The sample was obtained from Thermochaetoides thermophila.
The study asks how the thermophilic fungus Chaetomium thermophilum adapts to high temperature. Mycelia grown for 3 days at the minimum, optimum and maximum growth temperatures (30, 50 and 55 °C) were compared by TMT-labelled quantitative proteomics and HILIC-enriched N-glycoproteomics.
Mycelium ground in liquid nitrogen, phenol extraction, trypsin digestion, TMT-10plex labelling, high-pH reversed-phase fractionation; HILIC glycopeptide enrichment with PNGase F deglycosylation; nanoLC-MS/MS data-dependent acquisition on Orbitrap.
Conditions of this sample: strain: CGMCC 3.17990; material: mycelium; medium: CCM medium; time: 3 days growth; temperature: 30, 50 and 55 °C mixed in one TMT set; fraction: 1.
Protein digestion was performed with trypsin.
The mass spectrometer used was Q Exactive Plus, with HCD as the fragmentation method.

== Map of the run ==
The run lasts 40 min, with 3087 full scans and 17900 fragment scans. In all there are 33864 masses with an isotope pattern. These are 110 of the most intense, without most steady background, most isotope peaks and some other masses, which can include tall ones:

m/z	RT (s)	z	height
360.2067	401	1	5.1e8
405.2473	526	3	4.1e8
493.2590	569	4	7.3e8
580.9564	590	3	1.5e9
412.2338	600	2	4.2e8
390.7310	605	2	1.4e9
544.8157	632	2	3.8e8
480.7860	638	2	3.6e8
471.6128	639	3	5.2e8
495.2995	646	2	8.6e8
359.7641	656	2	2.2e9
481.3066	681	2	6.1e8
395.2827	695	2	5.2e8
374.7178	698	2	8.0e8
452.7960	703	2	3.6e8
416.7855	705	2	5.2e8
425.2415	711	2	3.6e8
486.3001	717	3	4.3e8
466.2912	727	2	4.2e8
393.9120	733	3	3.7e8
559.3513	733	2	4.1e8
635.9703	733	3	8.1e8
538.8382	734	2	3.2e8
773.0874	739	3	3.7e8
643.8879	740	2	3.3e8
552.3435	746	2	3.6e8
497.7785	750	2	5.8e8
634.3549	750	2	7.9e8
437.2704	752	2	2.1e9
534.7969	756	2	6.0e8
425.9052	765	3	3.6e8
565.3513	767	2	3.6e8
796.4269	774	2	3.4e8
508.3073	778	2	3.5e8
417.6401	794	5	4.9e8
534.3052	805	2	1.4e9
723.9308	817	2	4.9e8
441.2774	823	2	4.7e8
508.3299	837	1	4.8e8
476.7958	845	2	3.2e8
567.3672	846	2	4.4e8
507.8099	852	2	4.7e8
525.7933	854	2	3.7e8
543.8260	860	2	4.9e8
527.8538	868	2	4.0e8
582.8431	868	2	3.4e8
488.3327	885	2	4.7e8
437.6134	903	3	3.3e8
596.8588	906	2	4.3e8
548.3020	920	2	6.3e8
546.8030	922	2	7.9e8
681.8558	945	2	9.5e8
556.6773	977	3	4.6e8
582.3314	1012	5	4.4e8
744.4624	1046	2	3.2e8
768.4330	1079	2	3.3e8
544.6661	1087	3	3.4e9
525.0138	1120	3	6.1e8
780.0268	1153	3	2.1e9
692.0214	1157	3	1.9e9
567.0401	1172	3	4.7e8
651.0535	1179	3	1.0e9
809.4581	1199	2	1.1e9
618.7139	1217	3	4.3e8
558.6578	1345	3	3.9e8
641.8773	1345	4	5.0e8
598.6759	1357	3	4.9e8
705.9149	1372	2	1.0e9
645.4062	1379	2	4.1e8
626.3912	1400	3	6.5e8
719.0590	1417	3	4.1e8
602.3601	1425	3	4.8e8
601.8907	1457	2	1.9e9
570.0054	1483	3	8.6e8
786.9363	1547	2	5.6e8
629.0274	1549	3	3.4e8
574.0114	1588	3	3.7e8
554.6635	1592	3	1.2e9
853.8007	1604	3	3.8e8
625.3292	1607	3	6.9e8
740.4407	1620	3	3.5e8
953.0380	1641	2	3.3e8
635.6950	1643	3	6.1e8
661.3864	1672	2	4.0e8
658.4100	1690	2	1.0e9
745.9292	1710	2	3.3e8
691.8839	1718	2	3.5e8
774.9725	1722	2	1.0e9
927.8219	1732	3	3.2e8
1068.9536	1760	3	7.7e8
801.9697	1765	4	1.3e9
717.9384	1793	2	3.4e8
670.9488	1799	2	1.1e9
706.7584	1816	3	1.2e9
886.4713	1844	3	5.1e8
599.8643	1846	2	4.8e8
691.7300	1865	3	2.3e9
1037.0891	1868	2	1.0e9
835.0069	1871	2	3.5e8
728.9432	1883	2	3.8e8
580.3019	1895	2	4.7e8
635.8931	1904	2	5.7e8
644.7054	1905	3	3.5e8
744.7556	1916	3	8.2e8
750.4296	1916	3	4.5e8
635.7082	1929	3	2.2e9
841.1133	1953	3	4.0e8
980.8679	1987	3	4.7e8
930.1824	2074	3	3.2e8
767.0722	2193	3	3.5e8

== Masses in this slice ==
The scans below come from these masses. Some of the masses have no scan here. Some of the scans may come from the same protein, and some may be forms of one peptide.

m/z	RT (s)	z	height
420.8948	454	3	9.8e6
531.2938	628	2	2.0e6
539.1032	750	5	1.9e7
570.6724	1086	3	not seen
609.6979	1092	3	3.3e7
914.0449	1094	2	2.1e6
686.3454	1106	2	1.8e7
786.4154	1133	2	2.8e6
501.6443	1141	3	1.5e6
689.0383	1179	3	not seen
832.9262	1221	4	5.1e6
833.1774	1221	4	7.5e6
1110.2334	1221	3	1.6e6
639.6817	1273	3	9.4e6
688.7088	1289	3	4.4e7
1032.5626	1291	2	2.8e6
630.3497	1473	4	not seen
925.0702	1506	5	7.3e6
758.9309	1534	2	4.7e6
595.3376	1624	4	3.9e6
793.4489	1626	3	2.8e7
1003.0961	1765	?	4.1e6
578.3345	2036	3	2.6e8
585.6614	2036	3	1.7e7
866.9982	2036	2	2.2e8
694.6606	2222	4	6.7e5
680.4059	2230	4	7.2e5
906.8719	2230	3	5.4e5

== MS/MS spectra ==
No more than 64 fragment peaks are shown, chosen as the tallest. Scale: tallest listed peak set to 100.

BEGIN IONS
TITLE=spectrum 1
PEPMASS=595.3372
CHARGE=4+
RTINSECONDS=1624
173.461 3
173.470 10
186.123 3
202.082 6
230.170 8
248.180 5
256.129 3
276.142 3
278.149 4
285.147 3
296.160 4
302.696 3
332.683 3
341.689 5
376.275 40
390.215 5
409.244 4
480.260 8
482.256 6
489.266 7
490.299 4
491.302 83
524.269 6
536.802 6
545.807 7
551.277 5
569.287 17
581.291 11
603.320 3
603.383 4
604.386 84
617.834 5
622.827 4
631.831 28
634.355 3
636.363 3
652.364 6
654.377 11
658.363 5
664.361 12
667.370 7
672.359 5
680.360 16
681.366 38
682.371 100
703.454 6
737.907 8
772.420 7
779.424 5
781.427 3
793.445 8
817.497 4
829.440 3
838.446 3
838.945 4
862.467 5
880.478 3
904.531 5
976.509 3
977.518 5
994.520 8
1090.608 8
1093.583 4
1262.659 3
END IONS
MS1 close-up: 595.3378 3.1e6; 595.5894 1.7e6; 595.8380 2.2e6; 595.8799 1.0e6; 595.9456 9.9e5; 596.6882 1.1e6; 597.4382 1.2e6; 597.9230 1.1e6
Interpreted peaks: {"internal-SN": 202.082, "whole tag": 230.170, "b3-H2O++": 276.142, "internal-PPT-H2O": 278.149, "b3++": 285.147, "internal-PPT": 296.160, "y3++": 302.696, "b4-H2O++": 332.683, "b4++": 341.689, "y1+": 376.275, "b5++": 390.215, "internal-LPPT": 409.244, "b7-H2O++": 480.260, "b2+": 482.256, "b7++": 489.266, "y2+": 491.302, "internal-PPTLN[Deamidated]": 524.269, "b8-H2O++": 536.802, "b8++": 545.807, "b3-H2O+": 551.277, "b3+": 569.287, "internal-PPTLN[Deamidated]G": 581.291, "b9++": 603.320, "y3+": 604.386, "b10-H2O++": 622.827, "b10++": 631.831, "a4+": 654.377, "b4-H2O+": 664.361, "b11-H2O++": 672.359, "b11++": 681.366, "b4+": 682.371, "y4+": 703.454, "b12++": 737.907, "b13-H2O++": 772.420, "b5+": 779.424, "b13++": 781.427, "p+++": 793.445, "y5+": 817.497, "b14-H2O++": 829.440, "b14++": 838.446, "b14++ iso1": 838.945, "y6+": 904.531, "b7+": 977.518, "b8+": 1090.608, "b10+": 1262.659}
Rank 1: [TMT6plex]-DHSLPPTLN[Deamidated]GVLSNVIDK[TMT6plex]
Reliability: very high
Also possible: none found

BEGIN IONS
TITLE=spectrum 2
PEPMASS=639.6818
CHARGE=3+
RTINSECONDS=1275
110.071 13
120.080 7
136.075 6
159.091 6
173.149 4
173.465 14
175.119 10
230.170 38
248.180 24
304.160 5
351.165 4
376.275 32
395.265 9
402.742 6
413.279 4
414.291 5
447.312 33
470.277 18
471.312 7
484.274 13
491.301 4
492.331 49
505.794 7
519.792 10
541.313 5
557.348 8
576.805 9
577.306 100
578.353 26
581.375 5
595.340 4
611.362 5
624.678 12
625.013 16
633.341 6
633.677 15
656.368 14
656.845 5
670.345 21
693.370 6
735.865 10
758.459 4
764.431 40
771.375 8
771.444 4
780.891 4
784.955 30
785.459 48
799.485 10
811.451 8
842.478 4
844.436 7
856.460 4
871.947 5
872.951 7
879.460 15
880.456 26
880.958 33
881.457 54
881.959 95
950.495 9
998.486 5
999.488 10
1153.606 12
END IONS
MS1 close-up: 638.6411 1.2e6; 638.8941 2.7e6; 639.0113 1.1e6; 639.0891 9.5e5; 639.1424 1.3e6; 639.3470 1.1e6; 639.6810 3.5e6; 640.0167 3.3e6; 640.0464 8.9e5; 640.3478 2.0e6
Interpreted peaks: {"imm. Y": 136.075, "imm. W": 159.091, "whole tag": 230.170, "y1+": 376.275, "b3++": 402.742, "y2+": 447.312, "b4++": 484.274, "b5++": 519.792, "b6++": 577.306, "y3+": 578.353, "p-H2O+++": 633.677, "b7++": 670.345, "b8++": 735.865, "y4+": 764.431, "y5+": 879.460, "y6+": 950.495, "b6+": 1153.606}
Rank 1: [TMT6plex]-K[TMT6plex]C[Carbamidomethyl]GYADWMAK[TMT6plex]
Reliability: very high
Also possible: none found

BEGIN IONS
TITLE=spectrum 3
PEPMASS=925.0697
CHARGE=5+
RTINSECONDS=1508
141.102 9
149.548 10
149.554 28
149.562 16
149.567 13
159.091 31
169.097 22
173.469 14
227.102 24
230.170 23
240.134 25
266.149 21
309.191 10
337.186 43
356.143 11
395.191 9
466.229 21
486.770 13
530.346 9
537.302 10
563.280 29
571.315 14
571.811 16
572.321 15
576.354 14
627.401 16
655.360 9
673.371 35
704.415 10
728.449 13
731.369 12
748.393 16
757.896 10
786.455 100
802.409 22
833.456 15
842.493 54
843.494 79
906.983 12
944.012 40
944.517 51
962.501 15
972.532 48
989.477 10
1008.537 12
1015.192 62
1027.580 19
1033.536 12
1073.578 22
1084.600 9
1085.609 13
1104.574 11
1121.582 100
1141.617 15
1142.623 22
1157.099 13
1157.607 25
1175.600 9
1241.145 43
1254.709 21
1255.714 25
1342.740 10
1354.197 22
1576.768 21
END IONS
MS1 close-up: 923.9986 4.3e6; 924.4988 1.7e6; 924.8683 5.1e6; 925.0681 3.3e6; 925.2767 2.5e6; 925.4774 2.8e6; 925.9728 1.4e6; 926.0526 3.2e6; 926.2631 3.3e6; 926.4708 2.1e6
Interpreted peaks: {"internal-PA-CO": 141.102, "imm. W": 159.091, "internal-PA": 169.097, "internal-EP": 227.102, "whole tag": 230.170, "internal-PAA": 240.134, "internal-PPA": 266.149, "internal-PPAA": 337.186, "internal-PEE": 356.143, "internal-AEPP": 395.191, "internal-PAAPE": 466.229, "internal-PPAAPE": 563.280, "b3+": 572.321, "y3+": 576.354, "b4-H2O+": 655.360, "b4+": 673.371, "y4+": 704.415, "b5+": 786.455, "y5+": 833.456, "y13++": 944.012, "y13++ iso1": 944.517, "y6+": 962.501, "b6+": 972.532, "y14++": 1008.537, "y25+++": 1015.192, "y7+": 1033.536, "b7+": 1073.578, "y8+": 1104.574, "y16++": 1121.582, "y17++": 1157.099, "y9-H2O+": 1157.607, "y9+": 1175.600, "y19++": 1241.145, "y21++": 1354.197, "b12+": 1576.768}
Rank 1: [TMT6plex]-DNLTLWTSSEAEPPAAPEPAAPEEPK[TMT6plex]QEAAAEEQK[TMT6plex]AE as its M+2 isotope
Reliability: very high
Also possible: none found

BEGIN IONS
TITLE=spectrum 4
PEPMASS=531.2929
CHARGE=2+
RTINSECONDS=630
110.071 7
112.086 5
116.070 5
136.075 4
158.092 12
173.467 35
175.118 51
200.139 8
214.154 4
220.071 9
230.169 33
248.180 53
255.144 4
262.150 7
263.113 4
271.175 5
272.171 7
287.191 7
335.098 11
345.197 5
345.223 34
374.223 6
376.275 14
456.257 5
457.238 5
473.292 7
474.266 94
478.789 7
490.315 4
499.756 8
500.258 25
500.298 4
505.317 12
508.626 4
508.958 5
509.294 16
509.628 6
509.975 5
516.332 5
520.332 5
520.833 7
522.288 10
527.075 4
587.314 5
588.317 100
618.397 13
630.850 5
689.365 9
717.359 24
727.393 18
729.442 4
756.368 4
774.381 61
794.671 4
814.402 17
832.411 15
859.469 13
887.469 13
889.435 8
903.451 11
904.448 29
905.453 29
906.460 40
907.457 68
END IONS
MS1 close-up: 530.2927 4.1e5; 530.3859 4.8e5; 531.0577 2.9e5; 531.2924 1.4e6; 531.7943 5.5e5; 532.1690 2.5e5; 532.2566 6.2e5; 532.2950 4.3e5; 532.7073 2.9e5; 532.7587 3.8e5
Interpreted peaks: {"imm. R-NH3": 112.086, "y1-NH3+": 158.092, "y1+": 175.118, "whole tag": 230.169, "y2-NH3+": 271.175, "b1+": 287.191, "y3+": 345.223, "b2+": 374.223, "y4-H2O+": 456.257, "y4-NH3+": 457.238, "b3+": 473.292, "y4+": 474.266, "p-H2O++": 522.288, "b4+": 588.317, "a5+": 689.365, "b5+": 717.359, "b6-H2O+": 756.368, "b6+": 774.381, "a7+": 859.469, "b7+": 887.469}
Rank 1: [TMT6plex]-GSVDEGIR
Reliability: very high
Also possible: none found

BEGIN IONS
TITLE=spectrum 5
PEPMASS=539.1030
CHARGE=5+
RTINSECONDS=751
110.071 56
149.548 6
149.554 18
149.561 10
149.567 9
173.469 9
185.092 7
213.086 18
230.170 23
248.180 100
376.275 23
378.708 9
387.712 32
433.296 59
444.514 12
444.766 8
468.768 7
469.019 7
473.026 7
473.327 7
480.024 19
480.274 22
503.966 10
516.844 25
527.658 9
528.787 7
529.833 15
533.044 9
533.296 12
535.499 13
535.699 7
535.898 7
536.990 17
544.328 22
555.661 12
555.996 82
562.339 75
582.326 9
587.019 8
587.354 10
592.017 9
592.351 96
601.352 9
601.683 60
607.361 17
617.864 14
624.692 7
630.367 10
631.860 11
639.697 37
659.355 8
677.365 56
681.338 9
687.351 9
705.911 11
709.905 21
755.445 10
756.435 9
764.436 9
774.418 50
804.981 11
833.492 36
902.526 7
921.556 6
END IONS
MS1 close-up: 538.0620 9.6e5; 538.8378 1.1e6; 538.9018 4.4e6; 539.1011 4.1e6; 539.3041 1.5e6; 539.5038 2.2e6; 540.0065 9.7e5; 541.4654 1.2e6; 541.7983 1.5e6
Interpreted peaks: -
Rank 1: no peptide assigned

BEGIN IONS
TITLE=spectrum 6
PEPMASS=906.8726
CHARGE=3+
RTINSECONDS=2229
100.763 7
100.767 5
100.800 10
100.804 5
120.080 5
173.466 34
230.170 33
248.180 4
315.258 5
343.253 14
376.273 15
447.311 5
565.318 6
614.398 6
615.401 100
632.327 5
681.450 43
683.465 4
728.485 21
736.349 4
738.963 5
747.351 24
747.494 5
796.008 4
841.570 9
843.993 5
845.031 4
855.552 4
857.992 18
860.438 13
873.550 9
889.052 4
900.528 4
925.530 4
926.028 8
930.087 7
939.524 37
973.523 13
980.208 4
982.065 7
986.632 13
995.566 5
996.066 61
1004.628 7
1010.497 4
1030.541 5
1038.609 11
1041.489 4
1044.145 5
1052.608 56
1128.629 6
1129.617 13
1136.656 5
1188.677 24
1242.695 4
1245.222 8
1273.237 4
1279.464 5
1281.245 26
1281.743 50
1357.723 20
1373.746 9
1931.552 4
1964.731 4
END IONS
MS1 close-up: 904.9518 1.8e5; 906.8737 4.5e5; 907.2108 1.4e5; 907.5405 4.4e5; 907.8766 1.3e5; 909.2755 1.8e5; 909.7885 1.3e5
Interpreted peaks: {"whole tag": 230.170, "a1+": 315.258, "b1+": 343.253, "y1+": 376.273, "y2+": 447.311, "y4+": 615.401, "b3+": 632.327, "y8++": 681.450, "y5+": 728.485, "y9++": 738.963, "b4+": 747.351, "internal-K[TMT6plex]YLI": 747.494, "y6+": 841.570, "y11++": 845.031, "b11++": 857.992, "b5+": 860.438, "y12++": 873.550, "y13++": 930.087, "b12++": 939.524, "b6+": 973.523, "y14++": 986.632, "b13++": 996.066, "y7+": 1004.628, "b7+": 1030.541, "y15++": 1044.145, "b14++": 1052.608, "b8+": 1129.617, "b16++": 1136.656, "y17++": 1188.677, "b9+": 1242.695, "b10+": 1357.723}
Rank 1: [TMT6plex]-IC[Carbamidomethyl]EDILGVLDK[TMT6plex]YLIPAAK[TMT6plex]
Reliability: very high
Also possible: none found

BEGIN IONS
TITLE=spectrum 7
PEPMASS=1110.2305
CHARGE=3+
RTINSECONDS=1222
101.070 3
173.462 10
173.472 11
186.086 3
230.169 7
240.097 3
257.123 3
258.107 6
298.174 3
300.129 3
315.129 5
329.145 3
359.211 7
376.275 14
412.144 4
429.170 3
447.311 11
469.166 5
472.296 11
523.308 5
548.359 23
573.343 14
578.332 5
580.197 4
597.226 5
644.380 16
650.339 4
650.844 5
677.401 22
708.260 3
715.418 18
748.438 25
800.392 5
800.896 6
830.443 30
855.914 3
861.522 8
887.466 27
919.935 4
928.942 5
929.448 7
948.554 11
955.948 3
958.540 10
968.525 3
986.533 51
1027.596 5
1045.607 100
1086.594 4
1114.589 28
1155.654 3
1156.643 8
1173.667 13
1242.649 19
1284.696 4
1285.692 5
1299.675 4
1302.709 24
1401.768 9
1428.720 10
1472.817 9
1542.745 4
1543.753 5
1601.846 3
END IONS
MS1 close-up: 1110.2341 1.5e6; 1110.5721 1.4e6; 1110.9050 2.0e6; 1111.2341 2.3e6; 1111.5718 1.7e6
Interpreted peaks: {"imm. Q": 101.070, "internal-QG": 186.086, "whole tag": 230.169, "internal-QE-H2O": 240.097, "internal-QQ": 257.123, "internal-QE": 258.107, "internal-PSL": 298.174, "internal-NGQ": 300.129, "internal-QGE": 315.129, "internal-QEA": 329.145, "b1+": 359.211, "y1+": 376.275, "internal-QGEN": 429.170, "y2+": 447.311, "b2+": 472.296, "y8++": 523.308, "y3+": 548.359, "b3+": 573.343, "y9-H2O++": 578.332, "b4+": 644.380, "y4+": 677.401, "b5+": 715.418, "y5+": 748.438, "b6+": 830.443, "y6+": 861.522, "b7+": 887.466, "y7+": 948.554, "a8+": 958.540, "b8-H2O+": 968.525, "b8+": 986.533, "y8-H2O+": 1027.596, "y8+": 1045.607, "a9+": 1086.594, "b9+": 1114.589, "y9-H2O+": 1155.654, "y9-NH3+": 1156.643, "y9+": 1173.667, "b10+": 1242.649, "y10-H2O+": 1284.696, "y10-NH3+": 1285.692, "b11+": 1299.675, "y10+": 1302.709, "y11+": 1401.768, "b12+": 1428.720, "y12+": 1472.817, "b13+": 1542.745, "b13+ iso1": 1543.753, "y13+": 1601.846}
Rank 1: [TMT6plex]-EITAADGVQQGENGQEAVEQPSLAETAK[TMT6plex]
Reliability: very high
Also possible: none found

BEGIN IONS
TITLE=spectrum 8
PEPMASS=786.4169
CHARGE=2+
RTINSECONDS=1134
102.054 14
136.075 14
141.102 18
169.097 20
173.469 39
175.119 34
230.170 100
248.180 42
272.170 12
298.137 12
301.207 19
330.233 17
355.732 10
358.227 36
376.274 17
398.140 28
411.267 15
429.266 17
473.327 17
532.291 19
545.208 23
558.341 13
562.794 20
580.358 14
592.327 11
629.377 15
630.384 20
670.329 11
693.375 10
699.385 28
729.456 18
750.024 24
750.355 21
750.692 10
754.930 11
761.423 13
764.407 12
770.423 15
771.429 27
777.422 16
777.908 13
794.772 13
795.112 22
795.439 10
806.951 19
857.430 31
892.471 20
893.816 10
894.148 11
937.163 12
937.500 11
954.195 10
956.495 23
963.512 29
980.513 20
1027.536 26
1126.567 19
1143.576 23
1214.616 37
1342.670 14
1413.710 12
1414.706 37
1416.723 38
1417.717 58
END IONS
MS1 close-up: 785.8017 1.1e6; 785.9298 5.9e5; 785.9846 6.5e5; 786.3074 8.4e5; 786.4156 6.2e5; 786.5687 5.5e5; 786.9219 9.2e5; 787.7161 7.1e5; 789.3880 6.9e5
Interpreted peaks: {"imm. Y": 136.075, "y1+": 175.119, "whole tag": 230.170, "a1+": 330.233, "b1+": 358.227, "b2+": 429.266, "b3+": 592.327, "b4+": 693.375, "b5+": 764.407, "p-H2O++": 777.422, "p-NH3++": 777.908, "b6+": 892.471, "b7+": 963.512, "y9+": 980.513, "b8+": 1126.567, "y10+": 1143.576, "y11+": 1214.616}
Rank 1: [TMT6plex]-QAYTAQAYLSAR
Reliability: high
Also possible: none found

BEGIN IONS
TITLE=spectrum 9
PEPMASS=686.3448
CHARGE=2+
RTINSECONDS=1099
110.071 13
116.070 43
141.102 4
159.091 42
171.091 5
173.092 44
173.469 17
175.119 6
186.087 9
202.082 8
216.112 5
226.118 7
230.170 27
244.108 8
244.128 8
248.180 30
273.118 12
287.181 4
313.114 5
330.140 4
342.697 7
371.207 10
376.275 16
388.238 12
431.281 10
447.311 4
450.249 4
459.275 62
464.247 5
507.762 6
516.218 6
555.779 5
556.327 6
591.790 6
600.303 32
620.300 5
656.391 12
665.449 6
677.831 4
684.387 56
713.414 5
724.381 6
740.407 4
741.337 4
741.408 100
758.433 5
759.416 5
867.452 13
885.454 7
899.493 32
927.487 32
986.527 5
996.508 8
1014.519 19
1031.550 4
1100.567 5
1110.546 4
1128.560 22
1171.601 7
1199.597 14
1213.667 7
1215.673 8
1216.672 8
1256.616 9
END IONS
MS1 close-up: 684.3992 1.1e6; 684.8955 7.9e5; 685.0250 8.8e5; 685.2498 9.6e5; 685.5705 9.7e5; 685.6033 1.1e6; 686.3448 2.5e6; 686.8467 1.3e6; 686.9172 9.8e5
Interpreted peaks: {"y1+": 116.070, "imm. W": 159.091, "y2+": 173.092, "internal-QG": 186.087, "internal-SN": 202.082, "internal-GW-CO": 216.112, "y3-H2O+": 226.118, "whole tag": 230.170, "internal-GW": 244.108, "y3+": 244.128, "internal-SNA": 273.118, "internal-SNAG": 330.140, "b2+": 388.238, "a3+": 431.281, "b3+": 459.275, "b4+": 556.327, "a5+": 656.391, "p-NH3++": 677.831, "b5+": 684.387, "a6+": 713.414, "b6-NH3+": 724.381, "b6+": 741.408, "a7+": 899.493, "b7+": 927.487, "a8+": 986.527, "b8-H2O+": 996.508, "b8+": 1014.519, "a9+": 1100.567, "b9-H2O+": 1110.546, "b9+": 1128.560, "a10+": 1171.601, "b10+": 1199.597, "b11+": 1256.616}
Rank 1: [TMT6plex]-GTAPQGWSNAGP
Reliability: very high
Also possible: none found

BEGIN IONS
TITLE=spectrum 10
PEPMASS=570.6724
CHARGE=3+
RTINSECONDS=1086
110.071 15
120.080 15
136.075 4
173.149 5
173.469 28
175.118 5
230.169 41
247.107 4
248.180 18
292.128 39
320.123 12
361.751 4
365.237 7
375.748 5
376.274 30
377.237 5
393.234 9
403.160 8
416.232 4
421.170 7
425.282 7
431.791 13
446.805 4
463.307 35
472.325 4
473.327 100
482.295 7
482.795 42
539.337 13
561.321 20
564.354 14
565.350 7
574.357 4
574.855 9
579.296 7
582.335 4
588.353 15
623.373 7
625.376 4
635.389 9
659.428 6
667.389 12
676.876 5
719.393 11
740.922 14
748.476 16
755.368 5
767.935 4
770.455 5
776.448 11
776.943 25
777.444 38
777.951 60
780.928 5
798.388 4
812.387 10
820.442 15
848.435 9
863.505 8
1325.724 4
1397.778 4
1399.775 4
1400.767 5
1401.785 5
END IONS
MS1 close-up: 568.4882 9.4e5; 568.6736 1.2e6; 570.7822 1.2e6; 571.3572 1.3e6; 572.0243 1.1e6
Interpreted peaks: {"imm. F": 120.080, "whole tag": 230.169, "y1+": 376.274, "b1+": 377.237, "y3++": 431.791, "y6++": 582.335, "y8++": 667.389, "a6+": 820.442, "b6+": 848.435}
Rank 1: [TMT6plex]-FGLGEDK[TMT6plex]EK[TMT6plex]
Reliability: low
Also possible: none found

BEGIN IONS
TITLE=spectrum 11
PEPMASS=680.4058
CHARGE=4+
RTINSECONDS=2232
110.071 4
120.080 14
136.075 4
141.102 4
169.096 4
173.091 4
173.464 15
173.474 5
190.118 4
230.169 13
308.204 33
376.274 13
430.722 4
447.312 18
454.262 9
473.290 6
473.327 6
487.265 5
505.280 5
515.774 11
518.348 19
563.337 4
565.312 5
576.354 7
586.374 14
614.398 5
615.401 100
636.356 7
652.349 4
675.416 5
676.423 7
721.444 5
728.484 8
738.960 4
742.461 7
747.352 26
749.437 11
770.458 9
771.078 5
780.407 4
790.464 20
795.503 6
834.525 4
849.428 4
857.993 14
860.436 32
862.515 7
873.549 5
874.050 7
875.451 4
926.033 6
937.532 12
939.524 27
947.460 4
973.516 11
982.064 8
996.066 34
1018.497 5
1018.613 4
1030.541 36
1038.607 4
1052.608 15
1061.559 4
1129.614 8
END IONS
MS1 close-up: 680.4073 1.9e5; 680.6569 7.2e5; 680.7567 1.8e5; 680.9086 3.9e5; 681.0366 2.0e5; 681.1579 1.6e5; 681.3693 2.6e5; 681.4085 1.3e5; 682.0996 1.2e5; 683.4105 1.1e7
Same neutral mass as scan 6, in a different charge state and at about the same time. The peaks in common include that scan's b13++, b14++, y1+, y2+, y4+, y5+, y9++ and y12++.
Interpreted peaks: {"imm. Y": 136.075, "internal-PA-CO": 141.102, "internal-PA": 169.096, "whole tag": 230.169, "y4++": 308.204, "y1+": 376.274, "y2+": 447.312, "internal-DK[TMT6plex]": 473.290, "y3+": 518.348, "internal-LDK[TMT6plex]": 586.374, "y4+": 615.401, "internal-DK[TMT6plex]Y": 636.356, "y5+": 728.484, "y9++": 738.960, "b4+": 747.352, "internal-LDK[TMT6plex]Y": 749.437, "y10++": 795.503, "b11++": 857.993, "b5+": 860.436, "y12++": 873.549, "y12++ iso1": 874.050, "b12++": 939.524, "b6+": 973.516, "b13++": 996.066, "b7+": 1030.541, "b14++": 1052.608, "b8+": 1129.614}
Rank 1: [TMT6plex]-IC[Carbamidomethyl]EDILGVLDK[TMT6plex]YLIPAAK[TMT6plex]
Reliability: very high
Also possible: none found

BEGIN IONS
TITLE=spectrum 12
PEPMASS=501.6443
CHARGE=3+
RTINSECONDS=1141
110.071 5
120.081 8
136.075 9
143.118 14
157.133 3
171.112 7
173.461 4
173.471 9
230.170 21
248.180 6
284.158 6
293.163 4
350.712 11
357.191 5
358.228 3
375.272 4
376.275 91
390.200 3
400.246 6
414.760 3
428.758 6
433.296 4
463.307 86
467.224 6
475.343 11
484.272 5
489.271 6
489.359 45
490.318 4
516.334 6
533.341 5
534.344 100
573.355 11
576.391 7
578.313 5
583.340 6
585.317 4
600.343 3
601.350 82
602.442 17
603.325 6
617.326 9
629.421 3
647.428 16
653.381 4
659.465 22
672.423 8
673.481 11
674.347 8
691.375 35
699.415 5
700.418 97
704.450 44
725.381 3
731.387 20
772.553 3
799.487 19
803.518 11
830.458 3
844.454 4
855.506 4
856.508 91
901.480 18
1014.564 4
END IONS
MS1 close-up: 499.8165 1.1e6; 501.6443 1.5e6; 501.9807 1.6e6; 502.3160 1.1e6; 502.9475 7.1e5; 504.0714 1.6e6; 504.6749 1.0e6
Interpreted peaks: {"whole tag": 230.170, "y1+": 376.275, "b3-H2O+": 484.272, "y2+": 489.359, "b4-H2O+": 585.317, "y3+": 602.442, "b4+": 603.325, "y4+": 673.481, "b5+": 731.387, "y5+": 772.553, "b6+": 830.458, "b7+": 901.480, "b8+": 1014.564}
Rank 1: [TMT6plex]-GNTTQVALIK[TMT6plex]
Reliability: high
Also possible: none found

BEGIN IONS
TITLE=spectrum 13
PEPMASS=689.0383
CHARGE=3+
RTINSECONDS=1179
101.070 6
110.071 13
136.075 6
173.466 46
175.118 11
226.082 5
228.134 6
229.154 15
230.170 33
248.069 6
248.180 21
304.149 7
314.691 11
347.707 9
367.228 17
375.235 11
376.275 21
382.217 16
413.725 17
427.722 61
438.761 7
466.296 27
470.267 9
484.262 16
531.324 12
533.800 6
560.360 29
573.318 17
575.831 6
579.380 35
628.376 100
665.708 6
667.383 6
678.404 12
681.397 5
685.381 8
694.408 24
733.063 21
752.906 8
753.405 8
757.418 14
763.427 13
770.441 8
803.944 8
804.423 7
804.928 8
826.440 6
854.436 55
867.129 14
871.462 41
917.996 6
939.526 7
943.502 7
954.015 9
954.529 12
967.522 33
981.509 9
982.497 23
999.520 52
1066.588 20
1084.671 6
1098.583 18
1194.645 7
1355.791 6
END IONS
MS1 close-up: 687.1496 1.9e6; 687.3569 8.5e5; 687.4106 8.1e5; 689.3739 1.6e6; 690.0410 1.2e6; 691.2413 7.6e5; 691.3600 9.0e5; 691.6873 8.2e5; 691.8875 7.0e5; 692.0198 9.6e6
Interpreted peaks: {"imm. Q": 101.070, "imm. H": 110.071, "y1+": 175.118, "internal-VQ": 228.134, "whole tag": 230.170, "y6++": 314.691, "b4++": 347.707, "b1+": 367.228, "y3+": 375.235, "b5++": 427.722, "b2+": 466.296, "b6++": 484.262, "y5+": 531.324, "b7++": 533.800, "b3+": 579.380, "y6+": 628.376, "b4+": 694.408, "y7+": 757.418, "a5+": 826.440, "b5+": 854.436, "y8+": 871.462, "a6+": 939.526, "b6+": 967.522, "y9-H2O+": 981.509, "y9-NH3+": 982.497, "y9+": 999.520, "b7+": 1066.588, "y10+": 1098.583, "b8+": 1194.645}
Rank 1: [TMT6plex]-HVLN[Deamidated]C[Carbamidomethyl]LVQNEPGVLSR
Reliability: very high
Also possible: none found

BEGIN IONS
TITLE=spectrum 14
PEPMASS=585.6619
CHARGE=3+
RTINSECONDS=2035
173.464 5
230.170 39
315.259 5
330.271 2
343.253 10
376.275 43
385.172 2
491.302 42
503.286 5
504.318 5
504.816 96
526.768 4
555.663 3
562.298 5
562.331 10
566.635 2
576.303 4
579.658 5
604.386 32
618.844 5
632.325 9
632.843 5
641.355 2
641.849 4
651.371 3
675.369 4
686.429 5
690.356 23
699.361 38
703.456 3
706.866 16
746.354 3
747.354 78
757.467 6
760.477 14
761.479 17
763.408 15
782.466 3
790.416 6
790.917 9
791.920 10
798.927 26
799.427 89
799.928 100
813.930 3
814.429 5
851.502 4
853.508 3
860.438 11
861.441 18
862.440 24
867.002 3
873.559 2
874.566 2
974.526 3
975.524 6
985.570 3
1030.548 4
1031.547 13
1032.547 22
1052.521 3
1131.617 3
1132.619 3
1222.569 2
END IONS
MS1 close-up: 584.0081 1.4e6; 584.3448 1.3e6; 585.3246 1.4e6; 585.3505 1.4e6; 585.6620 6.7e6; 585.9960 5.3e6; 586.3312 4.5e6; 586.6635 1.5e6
Interpreted peaks: -
Rank 1: no confident match

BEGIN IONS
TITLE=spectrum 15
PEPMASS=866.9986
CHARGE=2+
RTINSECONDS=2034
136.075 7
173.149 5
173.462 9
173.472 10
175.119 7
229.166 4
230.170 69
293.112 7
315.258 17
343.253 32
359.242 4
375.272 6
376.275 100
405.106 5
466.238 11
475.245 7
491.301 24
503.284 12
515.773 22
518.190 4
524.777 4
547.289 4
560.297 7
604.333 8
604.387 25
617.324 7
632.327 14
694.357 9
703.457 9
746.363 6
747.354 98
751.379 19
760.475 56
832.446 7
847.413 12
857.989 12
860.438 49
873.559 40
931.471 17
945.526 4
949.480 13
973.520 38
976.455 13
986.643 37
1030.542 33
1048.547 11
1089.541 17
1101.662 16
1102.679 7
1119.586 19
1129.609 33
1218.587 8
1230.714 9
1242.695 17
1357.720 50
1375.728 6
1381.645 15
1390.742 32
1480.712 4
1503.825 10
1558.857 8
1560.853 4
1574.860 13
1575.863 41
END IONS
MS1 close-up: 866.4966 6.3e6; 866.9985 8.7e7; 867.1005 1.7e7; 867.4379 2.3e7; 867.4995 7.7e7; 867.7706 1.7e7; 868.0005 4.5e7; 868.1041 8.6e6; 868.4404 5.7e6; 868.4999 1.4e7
Relative to scan 11, this peptide measures about 985.61 Da lighter. Shared peaks include scan 11's b4+, b5+, b6+, b7+, b8+ and y1+.
Interpreted peaks: {"whole tag": 230.170, "a1+": 315.258, "b1+": 343.253, "y1+": 376.275, "internal-C[Carbamidomethyl]ED": 405.106, "y2+": 491.301, "b2+": 503.284, "internal-C[Carbamidomethyl]EDI": 518.190, "a3+": 604.333, "y3+": 604.387, "b3+": 632.327, "y4+": 703.457, "b4+": 747.354, "y5+": 760.475, "a5+": 832.446, "p-H2O++": 857.989, "b5+": 860.438, "y6+": 873.559, "a6+": 945.526, "b6+": 973.520, "y7+": 986.643, "b7+": 1030.542, "y8+": 1101.662, "b8+": 1129.609, "y9+": 1230.714, "b9+": 1242.695, "b10+": 1357.720, "y10+": 1390.742}
Rank 1: [TMT6plex]-IC[Carbamidomethyl]EDILGVLDK[TMT6plex]
Reliability: very high
Also possible: none found

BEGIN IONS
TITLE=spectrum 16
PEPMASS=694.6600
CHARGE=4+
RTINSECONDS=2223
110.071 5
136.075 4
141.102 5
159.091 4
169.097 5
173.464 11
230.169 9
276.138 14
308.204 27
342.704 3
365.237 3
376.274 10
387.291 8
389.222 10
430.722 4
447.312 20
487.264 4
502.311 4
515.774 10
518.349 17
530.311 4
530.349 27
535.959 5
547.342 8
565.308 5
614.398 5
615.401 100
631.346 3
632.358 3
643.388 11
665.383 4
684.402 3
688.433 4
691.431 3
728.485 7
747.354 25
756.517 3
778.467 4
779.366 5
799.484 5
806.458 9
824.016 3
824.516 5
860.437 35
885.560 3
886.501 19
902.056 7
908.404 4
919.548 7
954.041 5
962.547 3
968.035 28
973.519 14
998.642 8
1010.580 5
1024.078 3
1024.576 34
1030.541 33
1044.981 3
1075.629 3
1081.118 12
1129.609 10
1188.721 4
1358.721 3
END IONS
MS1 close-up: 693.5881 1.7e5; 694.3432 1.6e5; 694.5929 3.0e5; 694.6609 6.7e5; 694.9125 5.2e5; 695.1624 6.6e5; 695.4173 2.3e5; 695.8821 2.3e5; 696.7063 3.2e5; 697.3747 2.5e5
Against scan 6, this peptide measures about 57.01 Da heavier. Shared peaks include scan 6's b5+, b6+, b7+, b8+, y1+, y2+, y4+ and y5+. Shifted by that mass, divided by the ion's charge: scan 6's b11++ to 886.501, b12++ to 968.035, b13++ to 1024.576, b14++ to 1081.118, y12++ to 902.056.
Interpreted peaks: {"imm. Y": 136.075, "internal-PA-CO": 141.102, "internal-PA": 169.097, "whole tag": 230.169, "y4++": 308.204, "y1+": 376.274, "y2+": 447.312, "y3+": 518.349, "internal-D[Carbamidomethyl]K[TMT6plex]": 530.311, "y4+": 615.401, "y5+": 728.485, "b4+": 747.354, "internal-LD[Carbamidomethyl]K[TMT6plex]Y": 806.458, "y10++": 824.016, "y10++ iso1": 824.516, "b5+": 860.437, "b11++": 886.501, "y12++": 902.056, "b12++": 968.035, "b6+": 973.519, "b13++": 1024.576, "b7+": 1030.541, "b14++": 1081.118, "b8+": 1129.609}
Rank 1: [TMT6plex]-IC[Carbamidomethyl]EDILGVLD[Carbamidomethyl]K[TMT6plex]YLIPAAK[TMT6plex]
Reliability: moderate
Also possible: none found

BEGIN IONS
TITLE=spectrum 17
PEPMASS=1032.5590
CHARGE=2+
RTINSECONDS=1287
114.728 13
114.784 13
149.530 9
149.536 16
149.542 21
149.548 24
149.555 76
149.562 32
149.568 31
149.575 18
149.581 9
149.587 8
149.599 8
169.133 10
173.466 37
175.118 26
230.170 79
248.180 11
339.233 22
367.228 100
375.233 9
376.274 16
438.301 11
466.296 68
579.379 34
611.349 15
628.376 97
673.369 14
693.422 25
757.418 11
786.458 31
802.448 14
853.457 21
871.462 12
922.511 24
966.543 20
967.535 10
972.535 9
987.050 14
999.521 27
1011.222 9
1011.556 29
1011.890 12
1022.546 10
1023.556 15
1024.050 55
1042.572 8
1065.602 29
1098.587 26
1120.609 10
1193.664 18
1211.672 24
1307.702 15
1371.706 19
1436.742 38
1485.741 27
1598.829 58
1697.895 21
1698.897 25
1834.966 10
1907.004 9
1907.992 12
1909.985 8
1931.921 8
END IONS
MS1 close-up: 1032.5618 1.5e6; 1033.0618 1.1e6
Relative to scan 13, the neutral mass is about 0.99 Da lighter. Recurring here: scan 13's b3+, y1+, y3+, y6+, y7+, y8+, y9+ and y10+. Shifted by that mass: that scan's b4+ to 693.422, b5+ to 853.457, b6+ to 966.543, b7+ to 1065.602, b8+ to 1193.664.
Interpreted peaks: {"y1+": 175.118, "whole tag": 230.170, "a1+": 339.233, "b1+": 367.228, "y3+": 375.233, "a2+": 438.301, "b2+": 466.296, "b3+": 579.379, "y6-NH3+": 611.349, "y6+": 628.376, "b4+": 693.422, "y7+": 757.418, "b5+": 853.457, "y8+": 871.462, "b6+": 966.543, "y9+": 999.521, "p-H2O++": 1023.556, "p-NH3++": 1024.050, "b7+": 1065.602, "y10+": 1098.587, "b8+": 1193.664, "y11+": 1211.672, "b9+": 1307.702, "y12+": 1371.706, "b10+": 1436.742, "y13+": 1485.741, "y14+": 1598.829, "y15+": 1697.895, "y15+ iso1": 1698.897}
Rank 1: [TMT6plex]-HVLNC[Carbamidomethyl]LVQNEPGVLSR
Reliability: very high
Also possible: none found

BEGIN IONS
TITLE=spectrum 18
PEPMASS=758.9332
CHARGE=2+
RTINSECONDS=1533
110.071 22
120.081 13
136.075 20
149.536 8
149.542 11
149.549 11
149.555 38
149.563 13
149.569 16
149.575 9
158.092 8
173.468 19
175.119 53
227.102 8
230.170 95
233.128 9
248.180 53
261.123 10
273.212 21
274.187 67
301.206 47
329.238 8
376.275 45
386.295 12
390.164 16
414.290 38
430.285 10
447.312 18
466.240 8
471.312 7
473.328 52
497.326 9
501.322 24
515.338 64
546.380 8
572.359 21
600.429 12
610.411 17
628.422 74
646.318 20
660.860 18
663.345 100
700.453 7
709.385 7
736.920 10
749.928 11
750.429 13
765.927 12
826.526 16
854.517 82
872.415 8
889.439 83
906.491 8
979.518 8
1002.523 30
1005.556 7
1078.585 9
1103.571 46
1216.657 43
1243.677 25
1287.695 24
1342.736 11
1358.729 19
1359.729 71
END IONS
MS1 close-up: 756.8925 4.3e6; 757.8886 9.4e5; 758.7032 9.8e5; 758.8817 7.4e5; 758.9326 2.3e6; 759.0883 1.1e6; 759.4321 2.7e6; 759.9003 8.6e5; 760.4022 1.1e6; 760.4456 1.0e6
Interpreted peaks: {"imm. Y": 136.075, "y1-NH3+": 158.092, "y1+": 175.119, "internal-PE": 227.102, "whole tag": 230.170, "internal-PY-CO": 233.128, "internal-PY": 261.123, "a1+": 273.212, "y2+": 274.187, "b1+": 301.206, "a2+": 386.295, "internal-EPY": 390.164, "b2+": 414.290, "b3-H2O+": 497.326, "b3+": 515.338, "a4+": 600.429, "b4-H2O+": 610.411, "b4+": 628.422, "y5-NH3+": 646.318, "y5+": 663.345, "p-H2O++": 749.928, "p-H2O++ iso1": 750.429, "a6+": 826.526, "b6+": 854.517, "y7-NH3+": 872.415, "y7+": 889.439, "y8+": 1002.523, "y9+": 1103.571, "y10+": 1216.657, "b9+": 1243.677, "b10+": 1342.736}
Rank 1: [TMT6plex]-ALTLPEPYEVR
Reliability: very high
Also possible: none found

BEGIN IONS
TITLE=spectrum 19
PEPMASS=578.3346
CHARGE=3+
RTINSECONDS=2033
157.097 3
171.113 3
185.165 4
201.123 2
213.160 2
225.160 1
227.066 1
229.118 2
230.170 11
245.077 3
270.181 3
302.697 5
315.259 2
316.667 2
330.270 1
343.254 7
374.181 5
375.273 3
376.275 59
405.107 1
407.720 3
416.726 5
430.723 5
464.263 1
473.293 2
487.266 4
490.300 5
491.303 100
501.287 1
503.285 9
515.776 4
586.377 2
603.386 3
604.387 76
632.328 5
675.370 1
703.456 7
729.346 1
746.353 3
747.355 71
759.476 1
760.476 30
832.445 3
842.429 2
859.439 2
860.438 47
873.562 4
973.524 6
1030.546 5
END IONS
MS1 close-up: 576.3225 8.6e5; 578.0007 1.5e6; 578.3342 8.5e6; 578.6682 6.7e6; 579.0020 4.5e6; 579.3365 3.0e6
Same neutral mass as scan 15, at another charge and at about the same time. Recurring here: that scan's b6+, b7+, y1+, y2+, y3+, y4+, y5+ and y6+.
Interpreted peaks: {"internal-GV": 157.097, "internal-LG": 171.113, "internal-VL-CO": 185.165, "internal-DI-CO": 201.123, "internal-VL": 213.160, "internal-ED-H2O": 227.066, "internal-DI": 229.118, "whole tag": 230.170, "internal-ED": 245.077, "internal-LGV": 270.181, "y3++": 302.697, "a1+": 315.259, "b1+": 343.254, "y1+": 376.275, "internal-C[Carbamidomethyl]ED": 405.107, "y2-H2O+": 473.293, "y2+": 491.303, "b2+": 503.285, "y3-H2O+": 586.377, "y3+": 604.387, "b3+": 632.328, "y4+": 703.456, "b4-H2O+": 729.346, "b4+": 747.355, "y5+": 760.476, "a5+": 832.445, "b5-H2O+": 842.429, "b5+": 860.438, "y6+": 873.562, "b6+": 973.524, "b7+": 1030.546}
Rank 1: [TMT6plex]-IC[Carbamidomethyl]EDILGVLDK[TMT6plex]
Reliability: very high
Also possible: none found

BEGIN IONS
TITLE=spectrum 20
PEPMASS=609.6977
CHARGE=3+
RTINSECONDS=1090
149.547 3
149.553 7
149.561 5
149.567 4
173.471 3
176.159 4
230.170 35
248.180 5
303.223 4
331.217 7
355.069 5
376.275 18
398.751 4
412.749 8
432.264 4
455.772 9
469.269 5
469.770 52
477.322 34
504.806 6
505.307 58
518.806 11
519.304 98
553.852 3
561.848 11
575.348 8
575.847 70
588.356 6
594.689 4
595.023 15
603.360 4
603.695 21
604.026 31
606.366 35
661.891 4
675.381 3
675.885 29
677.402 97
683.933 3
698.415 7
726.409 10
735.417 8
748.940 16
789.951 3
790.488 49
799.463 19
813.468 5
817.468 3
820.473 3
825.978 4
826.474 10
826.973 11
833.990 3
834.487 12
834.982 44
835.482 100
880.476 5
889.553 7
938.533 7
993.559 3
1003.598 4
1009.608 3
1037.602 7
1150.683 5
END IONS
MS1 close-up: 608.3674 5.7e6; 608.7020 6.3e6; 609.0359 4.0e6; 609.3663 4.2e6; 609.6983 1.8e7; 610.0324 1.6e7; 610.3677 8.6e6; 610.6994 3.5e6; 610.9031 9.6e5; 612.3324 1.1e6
Interpreted peaks: {"whole tag": 230.170, "y1+": 376.275, "y2+": 477.322, "b5++": 519.304, "b6++": 575.847, "y3-H2O+": 588.356, "p-H2O+++": 603.695, "p-NH3+++": 604.026, "y3+": 606.366, "b8++": 675.885, "y4+": 677.402, "b9++": 726.409, "y5+": 790.488, "a5+": 1009.608, "b5+": 1037.602, "b6+": 1150.683}
Rank 1: [TMT6plex]-AVEK[TMT6plex]ELAETK[TMT6plex] + a sodium ion in place of a proton (+21.982 Da) (site open)
Reliability: high
Also possible: none found

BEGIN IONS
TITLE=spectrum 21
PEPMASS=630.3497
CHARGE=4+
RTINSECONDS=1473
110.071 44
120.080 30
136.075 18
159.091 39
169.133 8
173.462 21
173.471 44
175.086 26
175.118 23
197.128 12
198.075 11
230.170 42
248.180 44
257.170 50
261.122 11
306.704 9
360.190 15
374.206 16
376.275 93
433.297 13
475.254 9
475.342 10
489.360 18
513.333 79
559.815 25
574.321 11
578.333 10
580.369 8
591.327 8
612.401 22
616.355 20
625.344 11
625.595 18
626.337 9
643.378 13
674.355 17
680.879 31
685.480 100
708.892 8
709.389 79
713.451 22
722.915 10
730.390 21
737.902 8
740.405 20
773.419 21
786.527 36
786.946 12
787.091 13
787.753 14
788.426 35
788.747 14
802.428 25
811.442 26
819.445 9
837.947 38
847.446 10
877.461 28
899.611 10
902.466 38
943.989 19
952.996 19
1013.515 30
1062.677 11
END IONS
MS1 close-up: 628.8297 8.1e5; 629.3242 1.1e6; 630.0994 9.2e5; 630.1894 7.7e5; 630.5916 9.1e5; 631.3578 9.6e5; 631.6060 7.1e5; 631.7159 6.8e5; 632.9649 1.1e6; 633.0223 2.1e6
Interpreted peaks: {"imm. H": 110.071, "imm. W": 159.091, "whole tag": 230.170, "y2++": 257.170, "y3++": 306.704, "y1+": 376.275, "y2+": 513.333, "b5++": 559.815, "y3+": 612.401, "b6++": 616.355, "p-H2O++++": 625.344, "p-NH3++++": 625.595, "b7++": 680.879, "b8++": 709.389, "y4+": 713.451, "b9++": 802.428, "b10++": 837.947, "b11++": 902.466, "b12-H2O++": 943.989, "b12++": 952.996}
Rank 1: [TMT6plex]-EK[TMT6plex]SWEIEGWAETVHK[TMT6plex] as its M+2 isotope
Reliability: very high
Also possible: none found

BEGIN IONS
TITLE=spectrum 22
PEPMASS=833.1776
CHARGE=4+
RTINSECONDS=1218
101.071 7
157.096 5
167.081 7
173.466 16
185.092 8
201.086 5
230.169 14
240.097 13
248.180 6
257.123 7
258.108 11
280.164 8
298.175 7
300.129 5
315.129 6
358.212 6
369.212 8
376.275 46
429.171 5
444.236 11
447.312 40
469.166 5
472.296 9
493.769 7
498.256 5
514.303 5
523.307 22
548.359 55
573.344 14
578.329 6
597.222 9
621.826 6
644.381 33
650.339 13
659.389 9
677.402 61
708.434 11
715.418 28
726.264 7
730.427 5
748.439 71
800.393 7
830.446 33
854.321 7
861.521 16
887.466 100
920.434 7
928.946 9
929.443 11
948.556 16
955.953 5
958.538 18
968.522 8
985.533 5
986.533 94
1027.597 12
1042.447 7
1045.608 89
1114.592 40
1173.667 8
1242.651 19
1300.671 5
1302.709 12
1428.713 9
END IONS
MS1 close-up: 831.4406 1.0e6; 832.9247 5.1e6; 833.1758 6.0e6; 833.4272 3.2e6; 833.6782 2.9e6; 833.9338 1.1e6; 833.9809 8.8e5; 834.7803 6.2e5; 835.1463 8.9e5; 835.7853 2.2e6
Interpreted peaks: {"imm. Q": 101.071, "internal-GV": 157.096, "internal-PS-H2O": 167.081, "internal-PS": 185.092, "internal-EA": 201.086, "whole tag": 230.169, "internal-QE-H2O": 240.097, "internal-QQ": 257.123, "internal-QE": 258.108, "internal-PSL-H2O": 280.164, "internal-PSL": 298.175, "internal-NGQ": 300.129, "internal-QGE": 315.129, "internal-PSLA": 369.212, "y1+": 376.275, "internal-QGEN": 429.171, "y2+": 447.312, "b2+": 472.296, "internal-PSLAE": 498.256, "y8-H2O++": 514.303, "y8++": 523.307, "y3+": 548.359, "b3+": 573.344, "y9-H2O++": 578.329, "b4+": 644.381, "y4-H2O+": 659.389, "y4+": 677.402, "b5+": 715.418, "y5-H2O+": 730.427, "y5+": 748.439, "b6+": 830.446, "y6+": 861.521, "b7+": 887.466, "y7+": 948.556, "a8+": 958.538, "b8-H2O+": 968.522, "b8+": 986.533, "y8-H2O+": 1027.597, "y8+": 1045.608, "b9+": 1114.592, "y9+": 1173.667, "b10+": 1242.651, "y10+": 1302.709, "b12+": 1428.713}
Rank 1: [TMT6plex]-EITAADGVQQGENGQEAVEQPSLAETAK[TMT6plex] as its M+1 isotope
Reliability: very high
Also possible: none found

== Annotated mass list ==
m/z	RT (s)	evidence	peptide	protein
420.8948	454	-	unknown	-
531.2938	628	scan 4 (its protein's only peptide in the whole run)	[TMT6plex]-GSVDEGIR	tRNA(Phe) 7-[(3-amino-3-carboxypropyl)-4-demethylwyosine(37)-N(4)]-methyltransferase (G0S139) (rests on one peptide)
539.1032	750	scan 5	unknown	-
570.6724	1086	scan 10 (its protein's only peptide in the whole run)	[TMT6plex]-FGLGEDK[TMT6plex]EK[TMT6plex] (only a guess)	Putative sit4-associating protein (G0S399), if the peptide is right (rests on one peptide)
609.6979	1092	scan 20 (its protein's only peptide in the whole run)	[TMT6plex]-AVEK[TMT6plex]ELAETK[TMT6plex] with a sodium ion in place of a proton (+21.982 Da); the site is not settled	Pre-mRNA-splicing factor SPF27 (G0SDM8) (rests on one peptide)
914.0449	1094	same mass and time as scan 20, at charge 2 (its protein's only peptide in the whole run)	[TMT6plex]-AVEK[TMT6plex]ELAETK[TMT6plex] with a sodium ion in place of a proton (+21.982 Da) (unlocalised)	Pre-mRNA-splicing factor SPF27 (G0SDM8) (rests on one peptide)
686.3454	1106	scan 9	[TMT6plex]-GTAPQGWSNAGP	Carboxypeptidase (G0SFE3)
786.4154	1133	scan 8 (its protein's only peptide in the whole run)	[TMT6plex]-QAYTAQAYLSAR	Pre-mRNA-splicing factor SPF27 (G0SDM8) (rests on one peptide)
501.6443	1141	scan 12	[TMT6plex]-GNTTQVALIK[TMT6plex]	Putative 14-3-3 protein (G0SBQ5)
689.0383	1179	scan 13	[TMT6plex]-HVLN[Deamidated]C[Carbamidomethyl]LVQNEPGVLSR	Acetolactate synthase small subunit-like protein (G0S046)
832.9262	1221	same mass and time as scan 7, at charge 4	[TMT6plex]-EITAADGVQQGENGQEAVEQPSLAETAK[TMT6plex]	Acetolactate synthase small subunit-like protein (G0S046)
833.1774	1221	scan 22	[TMT6plex]-EITAADGVQQGENGQEAVEQPSLAETAK[TMT6plex] as its M+1 isotope	Acetolactate synthase small subunit-like protein (G0S046)
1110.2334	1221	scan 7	[TMT6plex]-EITAADGVQQGENGQEAVEQPSLAETAK[TMT6plex]	Acetolactate synthase small subunit-like protein (G0S046)
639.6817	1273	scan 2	[TMT6plex]-K[TMT6plex]C[Carbamidomethyl]GYADWMAK[TMT6plex]	Carboxypeptidase (G0SFE3)
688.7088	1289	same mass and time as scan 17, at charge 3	[TMT6plex]-HVLNC[Carbamidomethyl]LVQNEPGVLSR	Acetolactate synthase small subunit-like protein (G0S046)
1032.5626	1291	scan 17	[TMT6plex]-HVLNC[Carbamidomethyl]LVQNEPGVLSR	Acetolactate synthase small subunit-like protein (G0S046)
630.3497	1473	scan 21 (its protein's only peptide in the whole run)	[TMT6plex]-EK[TMT6plex]SWEIEGWAETVHK[TMT6plex] as its M+2 isotope	NIPSNAP domain-containing protein (G0S0N9) (rests on one peptide)
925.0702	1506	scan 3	[TMT6plex]-DNLTLWTSSEAEPPAAPEPAAPEEPK[TMT6plex]QEAAAEEQK[TMT6plex]AE as its M+2 isotope	Putative 14-3-3 protein (G0SBQ5)
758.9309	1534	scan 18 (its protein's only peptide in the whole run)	[TMT6plex]-ALTLPEPYEVR	GDP-Man:Man(3)GlcNAc(2)-PP-Dol alpha-1,2-mannosyltransferase (G0S238) (rests on one peptide)
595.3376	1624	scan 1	[TMT6plex]-DHSLPPTLN[Deamidated]GVLSNVIDK[TMT6plex]	Carboxypeptidase (G0SFE3)
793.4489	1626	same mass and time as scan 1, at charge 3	[TMT6plex]-DHSLPPTLN[Deamidated]GVLSNVIDK[TMT6plex]	Carboxypeptidase (G0SFE3)
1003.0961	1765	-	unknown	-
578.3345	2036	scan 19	[TMT6plex]-IC[Carbamidomethyl]EDILGVLDK[TMT6plex]	Putative 14-3-3 protein (G0SBQ5)
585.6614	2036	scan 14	unknown	-
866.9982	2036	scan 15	[TMT6plex]-IC[Carbamidomethyl]EDILGVLDK[TMT6plex]	Putative 14-3-3 protein (G0SBQ5)
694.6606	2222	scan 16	[TMT6plex]-IC[Carbamidomethyl]EDILGVLD[Carbamidomethyl]K[TMT6plex]YLIPAAK[TMT6plex] (uncertain)	Putative 14-3-3 protein (G0SBQ5), if the peptide is right
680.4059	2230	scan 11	[TMT6plex]-IC[Carbamidomethyl]EDILGVLDK[TMT6plex]YLIPAAK[TMT6plex]	Putative 14-3-3 protein (G0SBQ5)
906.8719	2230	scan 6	[TMT6plex]-IC[Carbamidomethyl]EDILGVLDK[TMT6plex]YLIPAAK[TMT6plex]	Putative 14-3-3 protein (G0SBQ5)

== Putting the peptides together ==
- Scans 1, 2 and 9: 3 peptides of Carboxypeptidase (CTHT_0061740, G0SFE3, Chaetomium thermophilum). These scans cover residues 287-296, 405-422 and 549-560 of its 578 residues.
- Scans 3, 6, 11, 12, 15 and 19: 4 peptides of Putative 14-3-3 protein (CTHT_0054410, G0SBQ5, Chaetomium thermophilum). These scans cover residues 52-61, 74-91 and 204-240 of its 240 residues. Scan 16 may belong here too.
- Scans 7, 13, 17 and 22: 2 peptides of Acetolactate synthase small subunit-like protein (CTHT_0008710, G0S046, Chaetomium thermophilum). These scans cover residues 88-103 and 193-220 of its 325 residues.
- Scans 8 and 20: 2 peptides of Pre-mRNA-splicing factor SPF27 (CTHT_0052340, G0SDM8, Chaetomium thermophilum). These scans cover residues 116-127 and 155-164 of its 231 residues.